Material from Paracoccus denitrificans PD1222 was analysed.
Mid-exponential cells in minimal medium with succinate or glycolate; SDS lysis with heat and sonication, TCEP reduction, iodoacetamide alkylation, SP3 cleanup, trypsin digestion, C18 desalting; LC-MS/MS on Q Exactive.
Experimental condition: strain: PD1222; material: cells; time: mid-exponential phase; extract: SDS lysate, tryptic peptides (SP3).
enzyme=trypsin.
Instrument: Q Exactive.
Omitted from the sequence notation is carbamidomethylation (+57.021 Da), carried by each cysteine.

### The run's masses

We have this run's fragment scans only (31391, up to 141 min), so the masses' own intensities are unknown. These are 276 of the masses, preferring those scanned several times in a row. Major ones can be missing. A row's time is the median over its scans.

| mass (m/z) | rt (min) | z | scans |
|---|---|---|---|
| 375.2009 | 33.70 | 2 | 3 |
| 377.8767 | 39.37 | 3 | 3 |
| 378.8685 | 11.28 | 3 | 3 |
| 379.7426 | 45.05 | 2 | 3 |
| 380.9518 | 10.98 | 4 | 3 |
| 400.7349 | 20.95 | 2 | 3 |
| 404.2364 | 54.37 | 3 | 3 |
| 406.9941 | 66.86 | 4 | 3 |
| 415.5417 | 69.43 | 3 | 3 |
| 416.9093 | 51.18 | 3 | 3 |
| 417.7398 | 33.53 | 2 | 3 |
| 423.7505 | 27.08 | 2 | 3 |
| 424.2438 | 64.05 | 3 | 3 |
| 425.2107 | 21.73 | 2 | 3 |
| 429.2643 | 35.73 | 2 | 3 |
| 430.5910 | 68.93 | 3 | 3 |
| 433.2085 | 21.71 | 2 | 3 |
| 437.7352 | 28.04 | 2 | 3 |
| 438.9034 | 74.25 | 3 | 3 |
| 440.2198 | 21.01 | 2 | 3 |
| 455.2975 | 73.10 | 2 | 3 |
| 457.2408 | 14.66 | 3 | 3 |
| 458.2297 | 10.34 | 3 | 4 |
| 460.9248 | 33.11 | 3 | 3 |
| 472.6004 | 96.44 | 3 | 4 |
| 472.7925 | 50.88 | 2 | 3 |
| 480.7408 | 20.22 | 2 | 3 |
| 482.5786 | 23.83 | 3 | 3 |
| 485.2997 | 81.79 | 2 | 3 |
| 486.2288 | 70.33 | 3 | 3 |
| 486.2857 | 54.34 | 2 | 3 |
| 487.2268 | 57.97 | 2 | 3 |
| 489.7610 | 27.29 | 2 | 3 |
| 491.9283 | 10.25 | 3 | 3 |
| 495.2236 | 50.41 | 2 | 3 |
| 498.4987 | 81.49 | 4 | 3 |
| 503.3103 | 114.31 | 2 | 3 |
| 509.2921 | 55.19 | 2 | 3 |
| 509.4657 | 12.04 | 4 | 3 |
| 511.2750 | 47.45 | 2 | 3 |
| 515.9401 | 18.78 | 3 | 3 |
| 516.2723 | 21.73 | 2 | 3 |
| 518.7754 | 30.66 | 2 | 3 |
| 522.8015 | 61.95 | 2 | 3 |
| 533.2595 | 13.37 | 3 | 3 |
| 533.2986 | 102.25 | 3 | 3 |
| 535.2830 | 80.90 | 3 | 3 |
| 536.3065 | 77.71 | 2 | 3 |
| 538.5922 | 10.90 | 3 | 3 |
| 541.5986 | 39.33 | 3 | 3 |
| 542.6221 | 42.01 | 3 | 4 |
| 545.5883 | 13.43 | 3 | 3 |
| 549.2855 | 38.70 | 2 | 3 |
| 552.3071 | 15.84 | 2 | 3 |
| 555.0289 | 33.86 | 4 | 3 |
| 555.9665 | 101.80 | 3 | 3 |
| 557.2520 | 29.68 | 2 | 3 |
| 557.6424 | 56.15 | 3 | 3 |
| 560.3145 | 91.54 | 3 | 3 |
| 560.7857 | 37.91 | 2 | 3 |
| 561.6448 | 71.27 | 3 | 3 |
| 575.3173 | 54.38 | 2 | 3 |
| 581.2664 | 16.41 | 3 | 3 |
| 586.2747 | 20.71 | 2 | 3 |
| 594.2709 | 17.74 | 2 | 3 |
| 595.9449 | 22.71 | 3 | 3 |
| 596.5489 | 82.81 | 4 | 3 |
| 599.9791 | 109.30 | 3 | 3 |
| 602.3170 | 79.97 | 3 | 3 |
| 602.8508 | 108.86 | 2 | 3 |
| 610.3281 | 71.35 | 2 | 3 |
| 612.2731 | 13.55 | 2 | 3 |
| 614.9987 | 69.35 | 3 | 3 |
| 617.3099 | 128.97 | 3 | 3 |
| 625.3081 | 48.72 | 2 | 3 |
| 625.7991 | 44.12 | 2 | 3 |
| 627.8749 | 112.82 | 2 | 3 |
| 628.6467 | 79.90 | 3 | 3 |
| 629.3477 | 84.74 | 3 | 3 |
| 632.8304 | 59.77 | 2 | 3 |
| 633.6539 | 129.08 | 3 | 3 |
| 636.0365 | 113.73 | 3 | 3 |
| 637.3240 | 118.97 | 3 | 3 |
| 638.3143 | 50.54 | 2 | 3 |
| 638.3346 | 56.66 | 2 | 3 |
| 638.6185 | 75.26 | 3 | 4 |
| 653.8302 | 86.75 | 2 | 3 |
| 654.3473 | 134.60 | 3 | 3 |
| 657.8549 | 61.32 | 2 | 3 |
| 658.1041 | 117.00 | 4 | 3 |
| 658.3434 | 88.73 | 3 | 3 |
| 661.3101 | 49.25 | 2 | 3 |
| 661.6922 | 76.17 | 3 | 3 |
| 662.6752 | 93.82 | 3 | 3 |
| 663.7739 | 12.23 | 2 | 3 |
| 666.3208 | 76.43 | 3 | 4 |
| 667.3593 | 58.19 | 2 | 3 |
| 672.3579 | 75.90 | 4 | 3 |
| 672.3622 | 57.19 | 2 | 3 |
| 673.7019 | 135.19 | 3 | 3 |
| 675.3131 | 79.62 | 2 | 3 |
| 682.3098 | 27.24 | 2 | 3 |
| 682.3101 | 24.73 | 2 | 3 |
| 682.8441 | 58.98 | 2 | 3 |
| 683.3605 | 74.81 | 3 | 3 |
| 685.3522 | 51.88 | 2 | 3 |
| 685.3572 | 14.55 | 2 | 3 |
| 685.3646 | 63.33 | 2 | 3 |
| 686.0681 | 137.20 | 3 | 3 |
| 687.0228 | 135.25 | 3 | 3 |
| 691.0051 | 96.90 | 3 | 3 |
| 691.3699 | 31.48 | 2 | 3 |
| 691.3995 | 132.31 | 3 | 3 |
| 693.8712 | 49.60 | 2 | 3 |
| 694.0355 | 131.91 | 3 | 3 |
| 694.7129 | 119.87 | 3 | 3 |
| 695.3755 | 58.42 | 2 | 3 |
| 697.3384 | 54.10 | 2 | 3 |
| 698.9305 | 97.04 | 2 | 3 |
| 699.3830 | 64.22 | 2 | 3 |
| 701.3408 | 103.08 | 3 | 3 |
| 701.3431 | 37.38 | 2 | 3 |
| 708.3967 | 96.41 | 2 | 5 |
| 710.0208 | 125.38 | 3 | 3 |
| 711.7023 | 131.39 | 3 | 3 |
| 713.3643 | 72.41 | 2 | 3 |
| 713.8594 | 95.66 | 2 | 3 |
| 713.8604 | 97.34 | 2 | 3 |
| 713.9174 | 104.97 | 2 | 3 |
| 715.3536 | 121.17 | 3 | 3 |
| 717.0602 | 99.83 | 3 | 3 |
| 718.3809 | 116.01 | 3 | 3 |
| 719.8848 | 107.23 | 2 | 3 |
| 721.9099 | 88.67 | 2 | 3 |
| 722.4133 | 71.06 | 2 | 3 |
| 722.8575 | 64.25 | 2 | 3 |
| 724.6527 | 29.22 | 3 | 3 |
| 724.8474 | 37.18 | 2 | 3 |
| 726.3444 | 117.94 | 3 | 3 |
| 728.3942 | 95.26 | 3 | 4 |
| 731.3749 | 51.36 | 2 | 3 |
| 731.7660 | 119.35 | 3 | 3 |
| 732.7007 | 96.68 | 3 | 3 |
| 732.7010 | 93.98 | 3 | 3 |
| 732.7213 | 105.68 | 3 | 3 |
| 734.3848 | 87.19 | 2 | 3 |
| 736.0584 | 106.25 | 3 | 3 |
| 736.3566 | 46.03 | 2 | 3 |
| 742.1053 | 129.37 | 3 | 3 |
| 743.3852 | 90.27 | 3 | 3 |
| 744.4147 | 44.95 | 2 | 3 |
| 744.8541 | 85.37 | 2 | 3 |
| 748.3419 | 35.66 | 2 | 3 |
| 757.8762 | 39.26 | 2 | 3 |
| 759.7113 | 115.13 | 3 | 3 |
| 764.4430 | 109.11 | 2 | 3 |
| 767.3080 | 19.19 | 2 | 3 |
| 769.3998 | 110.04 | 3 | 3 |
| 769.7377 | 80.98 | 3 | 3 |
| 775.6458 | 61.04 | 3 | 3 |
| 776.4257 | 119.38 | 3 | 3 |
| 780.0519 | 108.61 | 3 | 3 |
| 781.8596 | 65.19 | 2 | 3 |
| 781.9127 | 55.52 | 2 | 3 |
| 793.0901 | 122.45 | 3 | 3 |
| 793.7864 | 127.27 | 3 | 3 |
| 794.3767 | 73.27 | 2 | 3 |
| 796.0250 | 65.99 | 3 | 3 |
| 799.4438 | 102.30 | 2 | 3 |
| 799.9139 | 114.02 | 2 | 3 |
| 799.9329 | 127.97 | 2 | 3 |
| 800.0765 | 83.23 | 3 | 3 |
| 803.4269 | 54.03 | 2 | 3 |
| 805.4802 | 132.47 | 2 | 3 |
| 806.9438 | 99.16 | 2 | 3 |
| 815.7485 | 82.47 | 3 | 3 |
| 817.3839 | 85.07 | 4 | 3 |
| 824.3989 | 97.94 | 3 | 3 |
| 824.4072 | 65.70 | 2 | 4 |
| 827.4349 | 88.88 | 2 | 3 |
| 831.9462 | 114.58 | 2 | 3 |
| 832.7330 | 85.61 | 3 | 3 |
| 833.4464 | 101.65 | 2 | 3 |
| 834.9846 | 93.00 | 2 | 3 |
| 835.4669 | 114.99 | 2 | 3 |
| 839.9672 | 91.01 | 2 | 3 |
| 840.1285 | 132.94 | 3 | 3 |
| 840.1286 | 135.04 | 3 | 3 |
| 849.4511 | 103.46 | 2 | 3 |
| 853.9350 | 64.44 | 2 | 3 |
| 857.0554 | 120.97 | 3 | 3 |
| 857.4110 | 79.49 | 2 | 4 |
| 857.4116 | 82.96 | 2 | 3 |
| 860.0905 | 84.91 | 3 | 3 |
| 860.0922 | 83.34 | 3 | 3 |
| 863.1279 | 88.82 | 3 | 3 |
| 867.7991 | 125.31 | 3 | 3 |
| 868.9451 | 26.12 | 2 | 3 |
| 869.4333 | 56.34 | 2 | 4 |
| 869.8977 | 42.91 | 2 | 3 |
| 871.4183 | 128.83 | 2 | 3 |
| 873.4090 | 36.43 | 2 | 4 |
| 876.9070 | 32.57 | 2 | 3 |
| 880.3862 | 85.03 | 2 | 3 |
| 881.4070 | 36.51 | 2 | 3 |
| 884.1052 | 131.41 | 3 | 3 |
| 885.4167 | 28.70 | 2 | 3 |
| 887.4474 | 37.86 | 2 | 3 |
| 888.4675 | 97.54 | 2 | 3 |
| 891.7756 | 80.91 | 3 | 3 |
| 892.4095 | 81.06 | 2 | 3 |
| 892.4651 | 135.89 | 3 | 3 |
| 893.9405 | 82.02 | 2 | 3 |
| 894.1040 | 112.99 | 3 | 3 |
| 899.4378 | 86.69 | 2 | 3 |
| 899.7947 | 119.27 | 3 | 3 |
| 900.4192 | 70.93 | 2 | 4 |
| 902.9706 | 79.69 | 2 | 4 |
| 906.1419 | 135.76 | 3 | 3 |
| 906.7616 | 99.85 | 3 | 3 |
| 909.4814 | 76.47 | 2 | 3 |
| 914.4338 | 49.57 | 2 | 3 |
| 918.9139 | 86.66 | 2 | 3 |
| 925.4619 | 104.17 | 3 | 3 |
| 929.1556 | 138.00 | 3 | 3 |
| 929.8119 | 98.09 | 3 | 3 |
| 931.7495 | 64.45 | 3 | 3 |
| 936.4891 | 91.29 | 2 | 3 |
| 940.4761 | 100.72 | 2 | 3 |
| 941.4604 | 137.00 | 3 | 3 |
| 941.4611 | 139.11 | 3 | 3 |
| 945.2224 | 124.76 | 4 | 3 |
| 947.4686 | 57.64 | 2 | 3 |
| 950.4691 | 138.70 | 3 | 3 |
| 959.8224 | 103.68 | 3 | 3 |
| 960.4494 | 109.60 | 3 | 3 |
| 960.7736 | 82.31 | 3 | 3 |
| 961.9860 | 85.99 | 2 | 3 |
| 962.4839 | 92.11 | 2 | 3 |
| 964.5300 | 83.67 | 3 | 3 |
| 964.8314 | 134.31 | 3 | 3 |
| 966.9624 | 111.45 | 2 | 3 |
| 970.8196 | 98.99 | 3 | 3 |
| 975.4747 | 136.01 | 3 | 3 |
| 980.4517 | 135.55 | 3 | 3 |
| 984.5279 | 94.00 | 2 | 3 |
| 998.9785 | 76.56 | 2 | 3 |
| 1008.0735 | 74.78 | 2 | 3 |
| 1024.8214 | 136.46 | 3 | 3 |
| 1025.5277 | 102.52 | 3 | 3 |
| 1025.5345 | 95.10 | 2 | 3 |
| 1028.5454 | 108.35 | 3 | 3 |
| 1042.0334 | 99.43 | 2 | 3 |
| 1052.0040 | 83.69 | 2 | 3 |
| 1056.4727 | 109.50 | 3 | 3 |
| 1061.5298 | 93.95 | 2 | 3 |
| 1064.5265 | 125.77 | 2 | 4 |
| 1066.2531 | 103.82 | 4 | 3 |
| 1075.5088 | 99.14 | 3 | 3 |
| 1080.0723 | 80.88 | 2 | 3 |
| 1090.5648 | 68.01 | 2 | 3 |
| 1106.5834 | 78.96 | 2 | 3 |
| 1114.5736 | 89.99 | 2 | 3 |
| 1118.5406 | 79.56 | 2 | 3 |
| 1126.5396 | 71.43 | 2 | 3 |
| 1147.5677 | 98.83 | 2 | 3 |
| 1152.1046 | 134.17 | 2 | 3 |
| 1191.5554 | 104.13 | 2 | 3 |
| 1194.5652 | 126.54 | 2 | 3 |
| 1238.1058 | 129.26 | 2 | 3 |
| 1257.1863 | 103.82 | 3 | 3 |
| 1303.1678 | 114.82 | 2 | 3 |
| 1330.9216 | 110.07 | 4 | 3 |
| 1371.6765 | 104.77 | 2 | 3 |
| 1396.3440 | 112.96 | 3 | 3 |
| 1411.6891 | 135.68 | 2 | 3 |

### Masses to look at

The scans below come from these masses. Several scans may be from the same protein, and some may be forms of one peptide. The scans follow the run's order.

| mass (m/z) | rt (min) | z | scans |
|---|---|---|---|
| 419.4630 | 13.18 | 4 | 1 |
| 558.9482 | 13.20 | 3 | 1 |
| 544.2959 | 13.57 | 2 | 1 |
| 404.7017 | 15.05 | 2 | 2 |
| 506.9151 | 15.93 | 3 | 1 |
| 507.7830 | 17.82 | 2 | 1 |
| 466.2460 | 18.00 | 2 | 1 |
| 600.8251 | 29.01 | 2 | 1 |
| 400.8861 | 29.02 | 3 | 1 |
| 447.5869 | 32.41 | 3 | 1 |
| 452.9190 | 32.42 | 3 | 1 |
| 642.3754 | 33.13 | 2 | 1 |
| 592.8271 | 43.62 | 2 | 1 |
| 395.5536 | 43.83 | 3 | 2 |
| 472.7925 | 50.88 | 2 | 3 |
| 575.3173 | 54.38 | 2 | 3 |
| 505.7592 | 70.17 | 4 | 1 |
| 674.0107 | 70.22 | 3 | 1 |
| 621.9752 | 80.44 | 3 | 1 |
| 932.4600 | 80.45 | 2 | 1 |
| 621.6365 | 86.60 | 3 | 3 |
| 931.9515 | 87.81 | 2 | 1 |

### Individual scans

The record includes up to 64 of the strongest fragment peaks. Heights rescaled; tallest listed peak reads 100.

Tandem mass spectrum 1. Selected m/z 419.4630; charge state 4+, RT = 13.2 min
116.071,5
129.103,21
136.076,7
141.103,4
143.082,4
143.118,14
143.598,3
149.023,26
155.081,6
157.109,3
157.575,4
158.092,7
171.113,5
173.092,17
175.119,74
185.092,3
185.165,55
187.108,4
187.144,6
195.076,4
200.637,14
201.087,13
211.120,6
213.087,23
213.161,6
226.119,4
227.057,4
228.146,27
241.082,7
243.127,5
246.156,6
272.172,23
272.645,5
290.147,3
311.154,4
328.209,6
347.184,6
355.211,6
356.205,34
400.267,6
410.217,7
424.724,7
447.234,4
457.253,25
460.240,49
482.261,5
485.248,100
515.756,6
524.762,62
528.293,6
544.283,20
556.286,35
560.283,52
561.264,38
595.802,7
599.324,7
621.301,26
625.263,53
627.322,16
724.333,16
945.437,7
Ranked matches:
1. RAQEAAEAARPYADR - 99%
Protein: ATP synthase gamma chain (atpG, A1B8N9)
Peak labels: y1 175.119 | y2 290.147 | y5 621.301 | y5^2+ 311.154 | y7^2+ 424.724 | y8^2+ 460.240 | y9^2+ 524.762 | y10^2+ 560.283 | y11^2+ 595.802 | b2 228.146 | b3 356.205 | b4 485.248 | b4^2+ 243.127 | b5 556.286 | b6 627.322 | y1-18 157.109 | y1-17 158.092 | y9-18^2+ 515.756 | b2-17 211.120 | a3 328.209 | a4 457.253 | a5 528.293 | a6 599.324 | internal AA 143.082 | internal EA-28 173.092 | internal EA 201.087 | immonium Y 136.076

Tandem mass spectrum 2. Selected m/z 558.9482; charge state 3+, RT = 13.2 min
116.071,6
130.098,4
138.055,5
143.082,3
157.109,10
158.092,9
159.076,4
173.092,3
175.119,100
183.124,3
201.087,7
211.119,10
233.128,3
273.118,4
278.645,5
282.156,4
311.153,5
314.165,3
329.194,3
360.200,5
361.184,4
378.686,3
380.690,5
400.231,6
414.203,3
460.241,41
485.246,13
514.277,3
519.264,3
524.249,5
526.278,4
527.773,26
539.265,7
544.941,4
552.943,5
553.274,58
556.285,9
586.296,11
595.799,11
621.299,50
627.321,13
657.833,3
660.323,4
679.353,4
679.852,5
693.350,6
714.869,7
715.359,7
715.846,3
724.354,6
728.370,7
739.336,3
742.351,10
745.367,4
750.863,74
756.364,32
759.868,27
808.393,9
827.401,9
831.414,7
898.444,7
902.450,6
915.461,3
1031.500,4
Same neutral mass as scan 1, at another charge and at about the same time. Shared peaks include scan 1's b4, b5, b6, y1, y5, y5^2+, y8^2+ and y11^2+.
Ranked matches:
1. RAQEAAEAARPYADR - 99%
Protein: ATP synthase gamma chain (atpG, A1B8N9)
Peak labels: y1 175.119 | y3 361.184 | y4 524.249 | y5 621.299 | y5^2+ 311.153 | y8^2+ 460.241 | y11^2+ 595.799 | y12^2+ 660.323 | y13^2+ 724.354 | y14^2+ 759.868 | b4 485.246 | b5 556.285 | b5^2+ 278.645 | b6 627.321 | b6^2+ 314.165 | b7 756.364 | b7^2+ 378.686 | b8 827.401 | b8^2+ 414.203 | b9 898.444 | b10^2+ 527.773 | b12^2+ 657.833 | b13^2+ 693.350 | b14^2+ 750.863 | y1-18 157.109 | y1-17 158.092 | y2-17 273.118 | y6-17^2+ 380.690 | y7-17 831.414 | y8-17 902.450 | y9-17 1031.500 | b2-17 211.119 | b7-17 739.336 | b10-17^2+ 519.264 | b14-17^2+ 742.351 | a7 728.370 | precursor-18^3+ 552.943 | precursor-17^3+ 553.274 | internal AA 143.082 | internal EA-28 173.092 | internal EA 201.087

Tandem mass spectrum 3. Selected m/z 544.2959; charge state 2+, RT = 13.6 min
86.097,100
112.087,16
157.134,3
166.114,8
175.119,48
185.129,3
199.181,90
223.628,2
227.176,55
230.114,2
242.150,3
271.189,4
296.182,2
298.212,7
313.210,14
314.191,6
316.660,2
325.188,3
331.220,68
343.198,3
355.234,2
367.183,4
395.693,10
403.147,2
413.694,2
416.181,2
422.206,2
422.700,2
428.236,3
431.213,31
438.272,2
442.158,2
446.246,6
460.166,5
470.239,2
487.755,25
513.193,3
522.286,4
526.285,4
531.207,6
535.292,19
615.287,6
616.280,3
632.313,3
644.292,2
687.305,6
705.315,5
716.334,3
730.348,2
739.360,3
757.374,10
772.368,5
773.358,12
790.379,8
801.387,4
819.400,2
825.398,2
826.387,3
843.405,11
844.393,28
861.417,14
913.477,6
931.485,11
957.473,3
Ranked matches:
1. LLAGTGEDRR - 99%
Protein: ATP synthase gamma chain (atpG, A1B8N9)
Peak labels: y1 175.119 | y2 331.220 | y3 446.246 | y5 632.313 | y5^2+ 316.660 | y6^2+ 367.183 | y7 790.379 | y7^2+ 395.693 | y8 861.417 | y8^2+ 431.213 | y9^2+ 487.755 | b2 227.176 | b3 298.212 | b4 355.234 | b8 757.374 | b9 913.477 | y2-18 313.210 | y2-17 314.191 | y3-18 428.236 | y5-17 615.287 | y6-17 716.334 | y7-18 772.368 | y7-17 773.358 | y8-18 843.405 | y8-17 844.393 | y8-18^2+ 422.206 | y8-17^2+ 422.700 | y9-17 957.473 | b5-18 438.272 | b8-18 739.360 | a2 199.181 | precursor-18^2+ 535.292 | internal LA-28 157.134 | internal LA 185.129 | internal AGT 230.114 | internal LAG 242.150 | internal LAGT 343.198 | internal TGED 403.147 | immonium L/I 86.097 | immonium R-17 112.087

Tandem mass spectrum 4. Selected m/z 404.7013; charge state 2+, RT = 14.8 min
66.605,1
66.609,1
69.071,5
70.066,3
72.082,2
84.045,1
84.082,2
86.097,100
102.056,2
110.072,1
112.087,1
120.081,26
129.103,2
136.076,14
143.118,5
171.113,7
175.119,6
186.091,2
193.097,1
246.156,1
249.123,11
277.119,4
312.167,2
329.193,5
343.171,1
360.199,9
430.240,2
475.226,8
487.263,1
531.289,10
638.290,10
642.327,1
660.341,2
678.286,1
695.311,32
Ranked matches:
1. IGYDNAR - 99%
Protein: ATP synthase gamma chain (atpG, A1B8N9)
Peak labels: y1 175.119 | y2 246.156 | y3 360.199 | y4 475.226 | y5 638.290 | y6 695.311 | b2 171.113 | y3-17 343.171 | y6-17 678.286 | a2 143.118 | immonium L/I 86.097 | immonium R-17 112.087 | immonium Y 136.076

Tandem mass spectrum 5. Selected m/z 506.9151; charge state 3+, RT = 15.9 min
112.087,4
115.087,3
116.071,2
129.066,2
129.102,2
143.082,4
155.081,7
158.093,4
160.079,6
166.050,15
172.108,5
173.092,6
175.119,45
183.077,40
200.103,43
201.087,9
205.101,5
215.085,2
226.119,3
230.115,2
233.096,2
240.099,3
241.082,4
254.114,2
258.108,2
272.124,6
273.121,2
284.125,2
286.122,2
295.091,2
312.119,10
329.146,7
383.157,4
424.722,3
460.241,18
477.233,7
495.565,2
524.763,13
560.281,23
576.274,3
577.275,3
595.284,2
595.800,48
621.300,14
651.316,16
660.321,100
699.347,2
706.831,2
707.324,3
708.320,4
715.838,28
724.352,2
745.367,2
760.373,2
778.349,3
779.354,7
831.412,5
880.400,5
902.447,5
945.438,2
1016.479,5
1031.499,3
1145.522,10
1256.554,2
Compared with scan 2, the neutral mass is about 156.10 Da lighter. Recurring here: that scan's y1, y5, y8^2+, y11^2+, y12^2+ and y13^2+. Shifted by that mass: scan 2's b4 to 329.146 (b3 here).
Ranked matches:
1. AQEAAEAARPYADR - 99%
Protein: ATP synthase gamma chain (atpG, A1B8N9)
Peak labels: y1 175.119 | y5 621.300 | y7^2+ 424.722 | y8^2+ 460.241 | y9^2+ 524.763 | y10^2+ 560.281 | y11^2+ 595.800 | y12^2+ 660.321 | y13^2+ 724.352 | b2 200.103 | b3 329.146 | y1-17 158.093 | y2-17 273.121 | y4-17^2+ 254.114 | y6-17 760.373 | y7-17 831.412 | y8-17 902.447 | y9-17 1031.499 | y12-18^2+ 651.316 | y13-17^2+ 715.838 | b2-17 183.077 | b3-17 312.119 | b4-17 383.157 | a2 172.108 | internal AA-28 115.087 | internal AA 143.082 | internal EA-28 173.092 | internal EA 201.087 | internal QE-28 230.115 | internal QE-18 240.099 | internal QE 258.108 | internal EAA 272.124 | immonium R-17 112.087

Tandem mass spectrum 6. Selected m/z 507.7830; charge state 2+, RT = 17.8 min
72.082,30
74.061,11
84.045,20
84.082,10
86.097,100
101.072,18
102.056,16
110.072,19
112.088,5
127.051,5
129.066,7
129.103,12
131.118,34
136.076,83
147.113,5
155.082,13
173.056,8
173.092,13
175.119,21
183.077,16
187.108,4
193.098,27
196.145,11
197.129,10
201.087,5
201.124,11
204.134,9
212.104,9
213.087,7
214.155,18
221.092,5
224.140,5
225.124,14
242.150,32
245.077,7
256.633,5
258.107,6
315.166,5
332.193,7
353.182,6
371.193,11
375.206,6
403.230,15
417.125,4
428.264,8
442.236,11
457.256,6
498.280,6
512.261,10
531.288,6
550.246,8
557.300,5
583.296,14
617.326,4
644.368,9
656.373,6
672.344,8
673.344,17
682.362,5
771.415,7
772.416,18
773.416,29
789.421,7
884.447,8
Ranked matches:
1. LQELQAQGK - 99%
Protein: ATP synthase gamma chain (atpG, A1B8N9)
Peak labels: y1 147.113 | y2 204.134 | y3 332.193 | y4 403.230 | y5 531.288 | y6 644.368 | y7 773.416 | b2 242.150 | b3 371.193 | y1-18 129.103 | y2-17 187.108 | y3-17 315.166 | y8-17 884.447 | y8-18^2+ 442.236 | b2-18 224.140 | b2-17 225.124 | b3-18 353.182 | a2 214.155 | immonium E-18 84.045 | immonium K-17 84.082 | immonium L/I 86.097 | immonium Q 101.072 | immonium E 102.056
Probably mixed in: EAGYGDEDVAHAER/3 at m/z 506.89, with y1 175.119 | b2 201.087 | b3 258.107 | y4 512.261 | y5 583.296 | y6 682.362

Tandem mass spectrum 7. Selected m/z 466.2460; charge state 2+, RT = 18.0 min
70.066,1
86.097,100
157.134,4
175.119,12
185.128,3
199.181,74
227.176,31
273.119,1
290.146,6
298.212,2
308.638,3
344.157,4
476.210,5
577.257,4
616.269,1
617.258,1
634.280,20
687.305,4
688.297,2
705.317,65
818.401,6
Against scan 3, this peptide measures about 156.10 Da lighter. The peaks in common include scan 3's b2, b3 and y1. Moved by the same mass: that scan's y3 to 290.146 (y2 here), y5 to 476.210 (y4 here), y7 to 634.280 (y6 here), y8 to 705.317 (y7 here).
Ranked matches:
1. LLAGTGEDR - 99%
Protein: ATP synthase gamma chain (atpG, A1B8N9)
Peak labels: y1 175.119 | y2 290.146 | y4 476.210 | y5 577.257 | y6 634.280 | y7 705.317 | y8 818.401 | b2 227.176 | b3 298.212 | y2-17 273.119 | y6-18 616.269 | y6-17 617.258 | y6-18^2+ 308.638 | y7-18 687.305 | y7-18^2+ 344.157 | a2 199.181 | internal LA-28 157.134 | internal LA 185.128 | immonium L/I 86.097

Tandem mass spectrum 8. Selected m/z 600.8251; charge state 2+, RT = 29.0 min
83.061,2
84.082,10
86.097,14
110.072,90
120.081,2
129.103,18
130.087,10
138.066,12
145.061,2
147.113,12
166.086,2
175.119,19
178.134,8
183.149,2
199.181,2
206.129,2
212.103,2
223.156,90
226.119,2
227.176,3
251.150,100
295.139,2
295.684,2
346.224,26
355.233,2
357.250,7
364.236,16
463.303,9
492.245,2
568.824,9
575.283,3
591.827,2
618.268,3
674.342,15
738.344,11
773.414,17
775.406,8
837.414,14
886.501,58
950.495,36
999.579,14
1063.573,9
Ranked matches:
1. HLLVVM(ox)TSER - 99%
Protein: ATP synthase gamma chain (atpG, A1B8N9)
Peak labels: y1 175.119 | y4 492.245 | y6 738.344 | y7 837.414 | y8 950.495 | y9 1063.573 | b2 251.150 | b3 364.236 | b4 463.303 | y5-64 575.283 | y7-64 773.414 | y8-64 886.501 | y9-64 999.579 | b3-18 346.224 | a2 223.156 | precursor-64^2+ 568.824 | precursor-18^2+ 591.827 | internal LL-28 199.181 | internal LL 227.176 | immonium L/I 86.097 | immonium H 110.072

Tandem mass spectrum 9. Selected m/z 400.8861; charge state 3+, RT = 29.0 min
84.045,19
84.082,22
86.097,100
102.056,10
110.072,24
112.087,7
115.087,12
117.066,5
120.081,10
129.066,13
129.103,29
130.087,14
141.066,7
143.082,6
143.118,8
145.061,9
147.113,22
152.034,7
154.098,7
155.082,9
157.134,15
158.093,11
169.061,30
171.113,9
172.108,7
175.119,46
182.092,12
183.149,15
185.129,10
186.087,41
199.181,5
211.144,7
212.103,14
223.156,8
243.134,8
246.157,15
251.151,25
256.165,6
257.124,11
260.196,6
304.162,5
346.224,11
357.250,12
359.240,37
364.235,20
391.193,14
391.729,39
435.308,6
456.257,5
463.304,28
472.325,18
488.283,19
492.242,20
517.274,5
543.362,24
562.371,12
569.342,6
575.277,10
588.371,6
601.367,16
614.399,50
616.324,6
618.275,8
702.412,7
The same neutral mass as scan 8, at another charge and at about the same time. Recurring here: that scan's b2, b3, b4, y1 and y4.
Ranked matches:
1. HLLVVM(ox)TSER - 99%
Protein: ATP synthase gamma chain (atpG, A1B8N9)
Peak labels: y1 175.119 | y2 304.162 | y3 391.193 | y4 492.242 | b2 251.151 | b3 364.235 | b4 463.304 | b5 562.371 | y1-17 158.093 | y5-64 575.277 | b3-18 346.224 | a2 223.156 | a4 435.308 | immonium E-18 84.045 | immonium L/I 86.097 | immonium E 102.056 | immonium H 110.072 | immonium R-17 112.087

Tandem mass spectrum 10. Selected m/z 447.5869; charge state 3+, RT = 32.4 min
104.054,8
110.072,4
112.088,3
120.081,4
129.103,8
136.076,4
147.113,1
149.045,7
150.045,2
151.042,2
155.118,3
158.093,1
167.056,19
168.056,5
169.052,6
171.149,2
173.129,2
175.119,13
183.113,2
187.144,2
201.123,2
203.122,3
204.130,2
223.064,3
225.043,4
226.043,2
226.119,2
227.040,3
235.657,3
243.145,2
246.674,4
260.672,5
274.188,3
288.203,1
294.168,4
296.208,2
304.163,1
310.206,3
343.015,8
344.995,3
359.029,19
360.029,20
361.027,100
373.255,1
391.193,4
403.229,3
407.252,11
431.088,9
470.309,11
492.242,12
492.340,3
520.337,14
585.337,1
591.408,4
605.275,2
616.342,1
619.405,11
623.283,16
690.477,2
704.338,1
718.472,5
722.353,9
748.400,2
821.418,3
Compared with scan 9, this peptide measures about 140.10 Da heavier. Shared peaks include that scan's y1, y2, y3 and y4.
Ranked matches:
1. RHLLVVMTSER - 99%
Protein: ATP synthase gamma chain (atpG, A1B8N9)
Peak labels: y1 175.119 | y2 304.163 | y3 391.193 | y4 492.242 | y5 623.283 | y6 722.353 | y7 821.418 | b2 294.168 | b3 407.252 | b3^2+ 204.130 | b4 520.337 | b4^2+ 260.672 | b5 619.405 | b5^2+ 310.206 | b6 718.472 | y1-17 158.093 | y5-18 605.275 | y6-18 704.338 | a4 492.340 | a5 591.408 | a6 690.477 | immonium M 104.054 | immonium H 110.072 | immonium R-17 112.088

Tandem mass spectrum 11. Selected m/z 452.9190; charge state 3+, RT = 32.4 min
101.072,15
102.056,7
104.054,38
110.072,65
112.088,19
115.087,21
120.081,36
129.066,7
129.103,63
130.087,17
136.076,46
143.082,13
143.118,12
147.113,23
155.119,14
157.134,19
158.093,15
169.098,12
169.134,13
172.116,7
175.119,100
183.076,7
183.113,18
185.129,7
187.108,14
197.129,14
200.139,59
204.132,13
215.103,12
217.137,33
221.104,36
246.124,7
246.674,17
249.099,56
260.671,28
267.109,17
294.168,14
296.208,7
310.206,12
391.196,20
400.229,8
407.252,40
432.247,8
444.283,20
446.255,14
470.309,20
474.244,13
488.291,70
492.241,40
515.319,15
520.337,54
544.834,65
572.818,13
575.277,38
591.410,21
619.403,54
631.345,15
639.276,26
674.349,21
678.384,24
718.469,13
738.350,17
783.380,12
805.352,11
Against scan 10, the neutral mass is about 16.00 Da heavier. Recurring here: that scan's b4, b4^2+, b5, b5^2+, b6, y1, y3 and y4. Moved by the same mass: scan 10's y5 to 639.276, y6 to 738.350.
Ranked matches:
1. RHLLVVM(ox)TSER - 99%
Protein: ATP synthase gamma chain (atpG, A1B8N9)
Peak labels: y1 175.119 | y3 391.196 | y4 492.241 | y5 639.276 | y6 738.350 | b2 294.168 | b3 407.252 | b3^2+ 204.132 | b4 520.337 | b4^2+ 260.671 | b5 619.403 | b5^2+ 310.206 | b6 718.469 | y1-17 158.093 | y5-64 575.277 | y6-64 674.349 | a5 591.410 | immonium E 102.056 | immonium M 104.054 | immonium H 110.072 | immonium R-17 112.088

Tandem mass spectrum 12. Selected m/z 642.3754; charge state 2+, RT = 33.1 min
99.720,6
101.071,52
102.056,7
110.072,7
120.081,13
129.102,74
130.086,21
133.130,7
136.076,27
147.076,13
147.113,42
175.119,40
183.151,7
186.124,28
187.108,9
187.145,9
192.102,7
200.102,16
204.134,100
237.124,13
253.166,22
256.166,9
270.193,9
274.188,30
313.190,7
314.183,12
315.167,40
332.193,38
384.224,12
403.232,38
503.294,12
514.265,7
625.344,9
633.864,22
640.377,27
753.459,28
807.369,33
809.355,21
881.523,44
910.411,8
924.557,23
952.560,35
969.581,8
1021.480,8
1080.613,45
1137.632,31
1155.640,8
Relative to scan 6, the neutral mass is about 269.18 Da heavier. The peaks in common include that scan's y1, y2, y3 and y4. Moved by the same mass: that scan's b3 to 640.377 (b5 here).
Ranked matches:
1. LRLQELQAQGK - 99%
Protein: ATP synthase gamma chain (atpG, A1B8N9)
Peak labels: y1 147.113 | y2 204.134 | y3 332.193 | y4 403.232 | b2 270.193 | b5 640.377 | b6 753.459 | b7 881.523 | b8 952.560 | b9 1080.613 | b10 1137.632 | y1-18 129.102 | y1-17 130.086 | y2-18 186.124 | y2-17 187.108 | y3-18 314.183 | y3-17 315.167 | y5-17 514.265 | b2-17 253.166 | precursor-17^2+ 633.864 | internal QA 200.102 | internal LQA 313.190 | immonium Q 101.071 | immonium E 102.056

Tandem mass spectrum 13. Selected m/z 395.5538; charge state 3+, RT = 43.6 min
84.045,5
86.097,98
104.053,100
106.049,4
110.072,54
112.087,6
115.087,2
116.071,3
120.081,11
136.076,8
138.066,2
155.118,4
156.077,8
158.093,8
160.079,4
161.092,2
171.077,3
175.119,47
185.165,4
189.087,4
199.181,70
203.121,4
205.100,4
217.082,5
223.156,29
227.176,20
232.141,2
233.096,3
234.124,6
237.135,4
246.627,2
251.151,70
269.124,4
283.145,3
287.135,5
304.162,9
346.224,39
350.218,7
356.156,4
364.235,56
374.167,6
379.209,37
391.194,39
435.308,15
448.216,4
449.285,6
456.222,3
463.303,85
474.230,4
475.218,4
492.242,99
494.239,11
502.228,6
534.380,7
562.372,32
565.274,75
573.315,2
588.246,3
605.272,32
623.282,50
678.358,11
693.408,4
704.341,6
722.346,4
Compared with scan 8, the neutral mass is about 16.00 Da lighter. Shared peaks include that scan's b2, b3, b4, y1 and y4. Shifted by that mass: that scan's y6 to 722.346.
Ranked matches:
1. HLLVVMTSER - 99%
Protein: ATP synthase gamma chain (atpG, A1B8N9)
Peak labels: y1 175.119 | y2 304.162 | y3 391.194 | y4 492.242 | y4^2+ 246.627 | y5 623.282 | y6 722.346 | b2 251.151 | b3 364.235 | b4 463.303 | b5 562.372 | b6 693.408 | y1-17 158.093 | y2-17 287.135 | y3-17 374.167 | y4-18 474.230 | y4-17 475.218 | y5-18 605.272 | y6-18 704.341 | b3-18 346.224 | a2 223.156 | a4 435.308 | a5 534.380 | internal TS-28 161.092 | internal TS-18 171.077 | internal TS 189.087 | internal LL-28 199.181 | internal MT-28 205.100 | internal SE 217.082 | internal LL 227.176 | internal MT 233.096 | immonium E-18 84.045 | immonium L/I 86.097 | immonium M 104.053 | immonium H 110.072 | immonium R-17 112.087

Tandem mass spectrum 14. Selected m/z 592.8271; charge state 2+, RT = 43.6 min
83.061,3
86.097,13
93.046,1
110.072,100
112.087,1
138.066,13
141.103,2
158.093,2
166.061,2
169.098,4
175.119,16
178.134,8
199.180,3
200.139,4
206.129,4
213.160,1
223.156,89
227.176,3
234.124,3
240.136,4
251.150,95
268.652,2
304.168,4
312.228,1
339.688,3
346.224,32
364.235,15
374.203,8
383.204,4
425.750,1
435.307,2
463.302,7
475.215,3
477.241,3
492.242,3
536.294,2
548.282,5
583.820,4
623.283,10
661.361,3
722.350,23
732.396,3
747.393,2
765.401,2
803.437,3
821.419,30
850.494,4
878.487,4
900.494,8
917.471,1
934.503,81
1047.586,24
The same neutral mass as scan 13, at another charge and at about the same time. Shared peaks include that scan's b2, b3, b4, y1, y4, y5 and y6.
Ranked matches:
1. HLLVVMTSER - 99%
Protein: ATP synthase gamma chain (atpG, A1B8N9)
Peak labels: y1 175.119 | y4 492.242 | y5 623.283 | y6 722.350 | y7 821.419 | y8 934.503 | y9 1047.586 | b2 251.150 | b3 364.235 | b4 463.302 | y1-17 158.093 | y4-17 475.215 | y8-17 917.471 | b3-18 346.224 | a2 223.156 | a4 435.307 | precursor-18^2+ 583.820 | internal LL-28 199.180 | internal LV 213.160 | internal LL 227.176 | internal LVV 312.228 | immonium L/I 86.097 | immonium H 110.072 | immonium R-17 112.087
Probably mixed in: RIEHAASLPAALASAGSR/3 at m/z 593.33, with y5 477.241 | b4 536.294 | y6 548.282 | y7 661.361 | y8 732.396 | b7 765.401 | y9 803.437 | b8 878.487 | y10 900.494

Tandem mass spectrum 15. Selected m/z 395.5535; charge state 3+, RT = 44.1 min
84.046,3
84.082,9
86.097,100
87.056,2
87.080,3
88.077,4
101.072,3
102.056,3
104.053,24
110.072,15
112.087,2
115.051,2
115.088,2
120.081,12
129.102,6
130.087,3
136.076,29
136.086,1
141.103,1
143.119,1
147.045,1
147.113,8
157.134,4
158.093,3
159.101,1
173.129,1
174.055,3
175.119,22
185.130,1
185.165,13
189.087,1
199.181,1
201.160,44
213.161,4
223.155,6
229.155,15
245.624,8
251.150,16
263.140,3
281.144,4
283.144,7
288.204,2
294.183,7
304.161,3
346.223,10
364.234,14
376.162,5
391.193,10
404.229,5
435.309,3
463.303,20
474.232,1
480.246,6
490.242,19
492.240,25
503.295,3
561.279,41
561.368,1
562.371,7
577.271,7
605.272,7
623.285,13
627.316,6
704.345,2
Same precursor as scan 13. The peaks in common include that scan's b3, b4, b5, y1, y2, y3, y4 and y5.
Ranked matches:
1. HLLVVMTSER - 99%
Protein: ATP synthase gamma chain (atpG, A1B8N9)
Peak labels: y1 175.119 | y2 304.161 | y3 391.193 | y4 492.240 | y5 623.285 | b2 251.150 | b3 364.234 | b4 463.303 | b5 562.371 | y1-17 158.093 | y4-18 474.232 | y5-18 605.272 | y6-18 704.345 | b3-18 346.223 | a2 223.155 | a4 435.309 | internal LV-28 185.165 | internal TS 189.087 | internal LV 213.161 | immonium E-18 84.046 | immonium L/I 86.097 | immonium E 102.056 | immonium M 104.053 | immonium H 110.072 | immonium R-17 112.087

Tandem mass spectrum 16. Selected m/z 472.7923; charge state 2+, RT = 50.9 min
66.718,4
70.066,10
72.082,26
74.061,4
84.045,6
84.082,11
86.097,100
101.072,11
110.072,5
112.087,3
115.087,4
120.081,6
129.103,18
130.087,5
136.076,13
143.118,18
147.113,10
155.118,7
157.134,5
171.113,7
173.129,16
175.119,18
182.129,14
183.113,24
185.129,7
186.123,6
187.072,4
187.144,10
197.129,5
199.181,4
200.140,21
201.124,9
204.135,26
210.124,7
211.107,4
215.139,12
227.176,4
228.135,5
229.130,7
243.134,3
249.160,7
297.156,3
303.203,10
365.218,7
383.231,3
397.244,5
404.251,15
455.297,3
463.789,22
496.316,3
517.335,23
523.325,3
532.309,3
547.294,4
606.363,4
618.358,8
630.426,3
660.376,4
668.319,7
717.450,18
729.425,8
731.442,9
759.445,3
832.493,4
Ranked matches:
1. QVSILTVGK - 99%
Protein: ATP synthase gamma chain (atpG, A1B8N9)
Peak labels: y1 147.113 | y2 204.135 | y3 303.203 | y4 404.251 | y5 517.335 | y6 630.426 | y7 717.450 | b2 228.135 | y1-18 129.103 | y1-17 130.087 | y2-18 186.123 | b2-18 210.124 | b2-17 211.107 | b3-18 297.156 | b5-18 523.325 | a1 101.072 | a2 200.140 | precursor-18^2+ 463.789 | internal SI-28 173.129 | internal SI-18 183.113 | internal LT-28 187.144 | internal LT-18 197.129 | internal IL-28 199.181 | internal SI 201.124 | internal LT 215.139 | internal IL 227.176 | immonium V 72.082 | immonium T 74.061 | immonium Q-17 84.045 | immonium K-17 84.082 | immonium L/I 86.097

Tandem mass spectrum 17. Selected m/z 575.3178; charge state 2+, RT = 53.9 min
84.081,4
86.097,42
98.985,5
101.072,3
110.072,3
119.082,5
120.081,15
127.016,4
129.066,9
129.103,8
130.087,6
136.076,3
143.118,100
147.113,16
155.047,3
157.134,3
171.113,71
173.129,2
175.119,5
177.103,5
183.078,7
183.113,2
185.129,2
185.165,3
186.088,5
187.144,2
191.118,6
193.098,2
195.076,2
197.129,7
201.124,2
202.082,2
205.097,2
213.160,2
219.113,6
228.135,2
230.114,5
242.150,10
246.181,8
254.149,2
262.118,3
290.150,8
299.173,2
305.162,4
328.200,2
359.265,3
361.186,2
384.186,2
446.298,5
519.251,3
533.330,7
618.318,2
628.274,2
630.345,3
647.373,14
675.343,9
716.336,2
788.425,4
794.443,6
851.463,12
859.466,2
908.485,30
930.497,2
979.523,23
Ranked matches:
1. GLAGGFNSSIVK - 99%
Protein: ATP synthase gamma chain (atpG, A1B8N9)
Peak labels: y1 147.113 | y2 246.181 | y3 359.265 | y4 446.298 | y5 533.330 | y6 647.373 | y7 794.443 | y8 851.463 | y9 908.485 | y10 979.523 | b2 171.113 | b3 242.150 | b4 299.173 | y1-18 129.103 | y1-17 130.087 | y6-17 630.345 | a2 143.118 | internal AG-28 101.072 | internal AG 129.066 | internal LA-28 157.134 | internal SI-28 173.129 | internal GF-28 177.103 | internal SI-18 183.113 | internal LA 185.129 | internal IV-28 185.165 | internal AGG 186.088 | internal SI 201.124 | internal NS 202.082 | internal GF 205.097 | internal IV 213.160 | internal FN 262.118 | immonium K-17 84.081 | immonium L/I 86.097 | immonium F 120.081

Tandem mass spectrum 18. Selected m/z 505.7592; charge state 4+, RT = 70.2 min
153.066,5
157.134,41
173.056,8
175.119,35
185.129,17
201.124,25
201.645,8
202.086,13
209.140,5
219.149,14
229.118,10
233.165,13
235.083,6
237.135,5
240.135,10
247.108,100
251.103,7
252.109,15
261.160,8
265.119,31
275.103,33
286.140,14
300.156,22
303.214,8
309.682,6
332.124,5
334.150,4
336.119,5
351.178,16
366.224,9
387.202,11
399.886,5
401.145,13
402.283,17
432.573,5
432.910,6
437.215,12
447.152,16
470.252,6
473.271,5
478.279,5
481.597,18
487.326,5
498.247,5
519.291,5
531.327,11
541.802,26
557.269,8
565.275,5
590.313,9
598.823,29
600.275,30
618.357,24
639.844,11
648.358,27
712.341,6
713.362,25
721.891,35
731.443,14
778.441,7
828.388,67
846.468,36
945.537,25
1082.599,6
Ranked matches:
1. EYGDLFVNHVDLSEVKR - 99%
Protein: ATP synthase gamma chain (atpG, A1B8N9)
Peak labels: y1 175.119 | y2 303.214 | y3 402.283 | y3^2+ 201.645 | y4 531.327 | y5 618.357 | y5^2+ 309.682 | y6 731.443 | y6^2+ 366.224 | y7 846.468 | y8 945.537 | y8^2+ 473.271 | y9 1082.599 | y9^2+ 541.802 | y10^2+ 598.823 | y11^2+ 648.358 | y11^3+ 432.573 | y12^2+ 721.891 | y12^3+ 481.597 | y13^2+ 778.441 | y13^3+ 519.291 | y10-17^2+ 590.313 | y11-17^2+ 639.844 | b2-18 275.103 | b3-18 332.124 | b4-18 447.152 | a2 265.119 | internal GD 173.056 | internal LS 201.124 | internal HV-28 209.140 | internal DL 229.118 | internal LF-28 233.165 | internal HV 237.135 | internal NH 252.109 | internal LF 261.160 | internal GDL 286.140 | internal YGD 336.119 | internal VNH 351.178 | internal FVNH 498.247 | y11^3+ isotope 432.910

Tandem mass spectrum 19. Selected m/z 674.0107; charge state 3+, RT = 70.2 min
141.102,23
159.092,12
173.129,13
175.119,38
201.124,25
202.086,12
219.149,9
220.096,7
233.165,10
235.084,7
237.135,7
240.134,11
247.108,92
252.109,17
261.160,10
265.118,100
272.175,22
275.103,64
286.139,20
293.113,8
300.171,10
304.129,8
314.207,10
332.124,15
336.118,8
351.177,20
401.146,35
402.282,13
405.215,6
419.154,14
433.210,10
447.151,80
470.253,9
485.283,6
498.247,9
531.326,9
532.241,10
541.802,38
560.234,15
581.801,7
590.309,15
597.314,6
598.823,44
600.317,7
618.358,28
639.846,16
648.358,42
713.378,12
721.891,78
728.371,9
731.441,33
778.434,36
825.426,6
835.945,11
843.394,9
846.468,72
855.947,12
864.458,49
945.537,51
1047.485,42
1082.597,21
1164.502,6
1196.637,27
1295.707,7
The same neutral mass as scan 18, in a different charge state and at about the same time. Recurring here: scan 18's y7, y8, y9, y9^2+, y10^2+, y11^2+, y12^2+ and y13^2+.
Ranked matches:
1. EYGDLFVNHVDLSEVKR - 99%
Protein: ATP synthase gamma chain (atpG, A1B8N9)
Peak labels: y1 175.119 | y3 402.282 | y4 531.326 | y5 618.358 | y6 731.441 | y7 846.468 | y8 945.537 | y9 1082.597 | y9^2+ 541.802 | y10 1196.637 | y10^2+ 598.823 | y11 1295.707 | y11^2+ 648.358 | y12^2+ 721.891 | y13^2+ 778.434 | y14^2+ 835.945 | y15^2+ 864.458 | b2 293.113 | y10-17^2+ 590.309 | y11-17^2+ 639.846 | y12-17^2+ 713.378 | y15-17^2+ 855.947 | b2-18 275.103 | b3-18 332.124 | b4-18 447.151 | b5-18 560.234 | a2 265.118 | internal LS-28 173.129 | internal LS 201.124 | internal LF-28 233.165 | internal HV 237.135 | internal NH 252.109 | internal LF 261.160 | internal GDL 286.139 | internal YGD 336.118 | internal VNH 351.177 | internal GDLF 433.210 | internal FVNH 498.247

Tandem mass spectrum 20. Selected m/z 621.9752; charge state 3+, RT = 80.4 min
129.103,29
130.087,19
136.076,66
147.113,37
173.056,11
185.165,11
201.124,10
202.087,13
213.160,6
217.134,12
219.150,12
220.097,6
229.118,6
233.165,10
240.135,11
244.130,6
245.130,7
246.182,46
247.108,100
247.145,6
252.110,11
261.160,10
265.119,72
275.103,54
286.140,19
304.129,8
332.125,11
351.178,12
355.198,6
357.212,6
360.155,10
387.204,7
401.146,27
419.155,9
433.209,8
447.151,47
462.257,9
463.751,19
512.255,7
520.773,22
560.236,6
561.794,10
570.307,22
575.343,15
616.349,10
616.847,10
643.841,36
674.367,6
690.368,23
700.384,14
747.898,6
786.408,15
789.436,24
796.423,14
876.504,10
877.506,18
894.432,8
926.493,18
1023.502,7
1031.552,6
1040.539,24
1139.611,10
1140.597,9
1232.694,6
Against scan 18, this peptide measures about 156.10 Da lighter. Shifted by that mass: that scan's y2 to 147.113 (y1 here), y3 to 246.182 (y2 here), y5 to 462.257 (y4 here), y6 to 575.343 (y5 here), y7 to 690.368 (y6 here).
Ranked matches:
1. EYGDLFVNHVDLSEVK - 99%
Protein: ATP synthase gamma chain (atpG, A1B8N9)
Peak labels: y1 147.113 | y2 246.182 | y4 462.257 | y5 575.343 | y6 690.368 | y7 789.436 | y8 926.493 | y8^2+ 463.751 | y9 1040.539 | y9^2+ 520.773 | y10 1139.611 | y10^2+ 570.307 | y11^2+ 643.841 | y12^2+ 700.384 | y14^2+ 786.408 | y1-18 129.103 | y1-17 130.087 | y3-18 357.212 | y9-17^2+ 512.255 | y10-17^2+ 561.794 | b2-18 275.103 | b3-18 332.125 | b4-18 447.151 | b5-18 560.236 | a2 265.119 | internal GD 173.056 | internal LS 201.124 | internal FV-28 219.150 | internal DL 229.118 | internal LF-28 233.165 | internal FV 247.145 | internal NH 252.110 | internal LF 261.160 | internal GDL 286.140 | internal VNH 351.178 | internal GDLF 433.209 | immonium Y 136.076

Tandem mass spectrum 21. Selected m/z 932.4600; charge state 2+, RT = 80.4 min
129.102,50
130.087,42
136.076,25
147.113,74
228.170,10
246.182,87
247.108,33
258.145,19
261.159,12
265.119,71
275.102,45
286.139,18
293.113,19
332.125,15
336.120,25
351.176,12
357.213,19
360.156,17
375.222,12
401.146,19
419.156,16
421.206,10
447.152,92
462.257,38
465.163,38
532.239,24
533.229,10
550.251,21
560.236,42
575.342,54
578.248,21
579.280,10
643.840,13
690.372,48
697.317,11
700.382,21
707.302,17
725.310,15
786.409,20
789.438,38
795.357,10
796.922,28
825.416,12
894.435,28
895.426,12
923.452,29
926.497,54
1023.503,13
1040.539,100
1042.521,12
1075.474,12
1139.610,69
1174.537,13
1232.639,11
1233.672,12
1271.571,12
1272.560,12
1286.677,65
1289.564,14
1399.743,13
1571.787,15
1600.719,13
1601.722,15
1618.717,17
The same neutral mass as scan 20, at another charge and at about the same time. Shared peaks include scan 20's y6, y7, y8, y9, y10, y11^2+, y12^2+ and y14^2+.
Ranked matches:
1. EYGDLFVNHVDLSEVK - 99%
Protein: ATP synthase gamma chain (atpG, A1B8N9)
Peak labels: y1 147.113 | y2 246.182 | y3 375.222 | y4 462.257 | y5 575.342 | y6 690.372 | y7 789.438 | y8 926.497 | y9 1040.539 | y10 1139.610 | y11 1286.677 | y11^2+ 643.840 | y12 1399.743 | y12^2+ 700.382 | y14 1571.787 | y14^2+ 786.409 | b2 293.113 | b4 465.163 | b5 578.248 | b6 725.310 | b9 1075.474 | b10 1174.537 | b11 1289.564 | b14 1618.717 | y1-18 129.102 | y1-17 130.087 | y2-18 228.170 | y3-18 357.213 | y9-17 1023.503 | b2-18 275.102 | b3-18 332.125 | b4-18 447.152 | b5-18 560.236 | b6-18 707.302 | b11-18 1271.571 | b11-17 1272.560 | b14-18 1600.719 | b14-17 1601.722 | a2 265.119 | a5 550.251 | a6 697.317 | precursor-18^2+ 923.452 | internal LF 261.159 | internal GDL 286.139 | internal YGD 336.120 | internal VNH 351.176 | immonium Y 136.076

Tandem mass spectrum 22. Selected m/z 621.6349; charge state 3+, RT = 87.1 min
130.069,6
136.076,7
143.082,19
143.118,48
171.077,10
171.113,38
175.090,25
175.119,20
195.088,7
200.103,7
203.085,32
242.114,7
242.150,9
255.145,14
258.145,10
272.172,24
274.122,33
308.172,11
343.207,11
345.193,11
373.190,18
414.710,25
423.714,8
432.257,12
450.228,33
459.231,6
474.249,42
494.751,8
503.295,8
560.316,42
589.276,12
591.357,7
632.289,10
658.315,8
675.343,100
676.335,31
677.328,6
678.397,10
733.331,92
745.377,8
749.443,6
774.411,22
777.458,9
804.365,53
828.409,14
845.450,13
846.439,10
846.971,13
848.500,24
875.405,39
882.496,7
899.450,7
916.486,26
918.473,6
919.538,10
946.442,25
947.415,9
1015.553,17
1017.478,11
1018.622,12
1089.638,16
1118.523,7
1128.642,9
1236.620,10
Ranked matches:
1. MAAVMAGLTAAAAGSDMAPR - 99%
Protein: ATP synthase gamma chain (atpG, A1B8N9)
Peak labels: y1 175.119 | y2 272.172 | y3 343.207 | y4 474.249 | y5 589.276 | y7 733.331 | y8 804.365 | y9 875.405 | y10 946.442 | y11 1017.478 | y12 1118.523 | b2 203.085 | b3 274.122 | b4 373.190 | b7 632.289 | b8 745.377 | y2-17 255.145 | b9-18 828.409 | b10-18 899.450 | a2 175.090 | a4 345.193 | internal AA 143.082 | internal AV-28 143.118 | internal AV 171.113 | internal AAG 200.103 | internal AAV 242.150

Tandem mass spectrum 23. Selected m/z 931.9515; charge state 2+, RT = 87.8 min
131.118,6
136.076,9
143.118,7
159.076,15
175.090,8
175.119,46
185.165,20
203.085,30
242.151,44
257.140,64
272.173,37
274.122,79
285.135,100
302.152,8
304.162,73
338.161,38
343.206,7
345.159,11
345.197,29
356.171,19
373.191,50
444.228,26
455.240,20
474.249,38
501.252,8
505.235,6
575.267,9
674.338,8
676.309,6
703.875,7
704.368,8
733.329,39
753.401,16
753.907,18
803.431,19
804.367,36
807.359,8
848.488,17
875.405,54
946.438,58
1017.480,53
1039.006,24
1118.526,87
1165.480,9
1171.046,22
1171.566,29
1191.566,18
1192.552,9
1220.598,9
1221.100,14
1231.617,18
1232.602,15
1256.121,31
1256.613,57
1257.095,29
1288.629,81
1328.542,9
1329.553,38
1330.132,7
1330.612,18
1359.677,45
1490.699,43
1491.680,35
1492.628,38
The same neutral mass as scan 22, in a different charge state. Shared peaks include that scan's y3, y4, y7, y8, y9, y10, y11 and y12.
Ranked matches:
1. MAAVMAGLTAAAAGSDMAPR - 99%
Protein: ATP synthase gamma chain (atpG, A1B8N9)
Peak labels: y1 175.119 | y2 272.173 | y3 343.206 | y4 474.249 | y6 676.309 | y7 733.329 | y8 804.367 | y9 875.405 | y10 946.438 | y11 1017.480 | y12 1118.526 | y13 1231.617 | y14 1288.629 | y15 1359.677 | y16 1490.699 | b2 203.085 | b3 274.122 | b4 373.191 | b6 575.267 | b15-18 1256.613 | a2 175.090 | a4 345.197 | internal AAV 242.151 | internal AVM 302.152

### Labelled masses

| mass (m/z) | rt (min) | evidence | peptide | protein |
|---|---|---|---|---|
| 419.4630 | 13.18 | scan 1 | RAQEAAEAARPYADR | atpG |
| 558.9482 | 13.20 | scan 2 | RAQEAAEAARPYADR | atpG |
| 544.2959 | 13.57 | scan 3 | LLAGTGEDRR | atpG |
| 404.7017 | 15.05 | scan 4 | IGYDNAR | atpG |
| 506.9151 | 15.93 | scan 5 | AQEAAEAARPYADR | atpG |
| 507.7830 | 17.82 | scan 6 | LQELQAQGK | atpG |
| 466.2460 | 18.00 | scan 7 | LLAGTGEDR | atpG |
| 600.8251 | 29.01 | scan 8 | HLLVVM(ox)TSER | atpG |
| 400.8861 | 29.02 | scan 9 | HLLVVM(ox)TSER | atpG |
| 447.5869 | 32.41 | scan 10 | RHLLVVMTSER | atpG |
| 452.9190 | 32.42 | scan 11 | RHLLVVM(ox)TSER | atpG |
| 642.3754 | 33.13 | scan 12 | LRLQELQAQGK | atpG |
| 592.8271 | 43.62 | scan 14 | HLLVVMTSER | atpG |
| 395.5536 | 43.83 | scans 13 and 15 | HLLVVMTSER | atpG |
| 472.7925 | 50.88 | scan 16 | QVSILTVGK | atpG |
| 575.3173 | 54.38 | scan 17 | GLAGGFNSSIVK | atpG |
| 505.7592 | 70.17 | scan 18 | EYGDLFVNHVDLSEVKR | atpG |
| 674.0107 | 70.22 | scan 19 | EYGDLFVNHVDLSEVKR | atpG |
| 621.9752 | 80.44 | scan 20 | EYGDLFVNHVDLSEVK | atpG |
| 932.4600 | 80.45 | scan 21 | EYGDLFVNHVDLSEVK | atpG |
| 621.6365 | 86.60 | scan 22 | MAAVMAGLTAAAAGSDMAPR | atpG |
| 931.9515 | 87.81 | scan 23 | MAAVMAGLTAAAAGSDMAPR | atpG |

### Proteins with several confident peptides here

- Scans 1, 2, 3, 4, 5, 6, 7, 8, 9, 10, 11, 12, 13, 14, 15, 16, 17, 18, 19, 20, 21, 22 and 23: 14 peptides of ATP synthase gamma chain (atpG, A1B8N9). These scans cover residues 34-100, 104-123 and 132-155 of its 290 residues.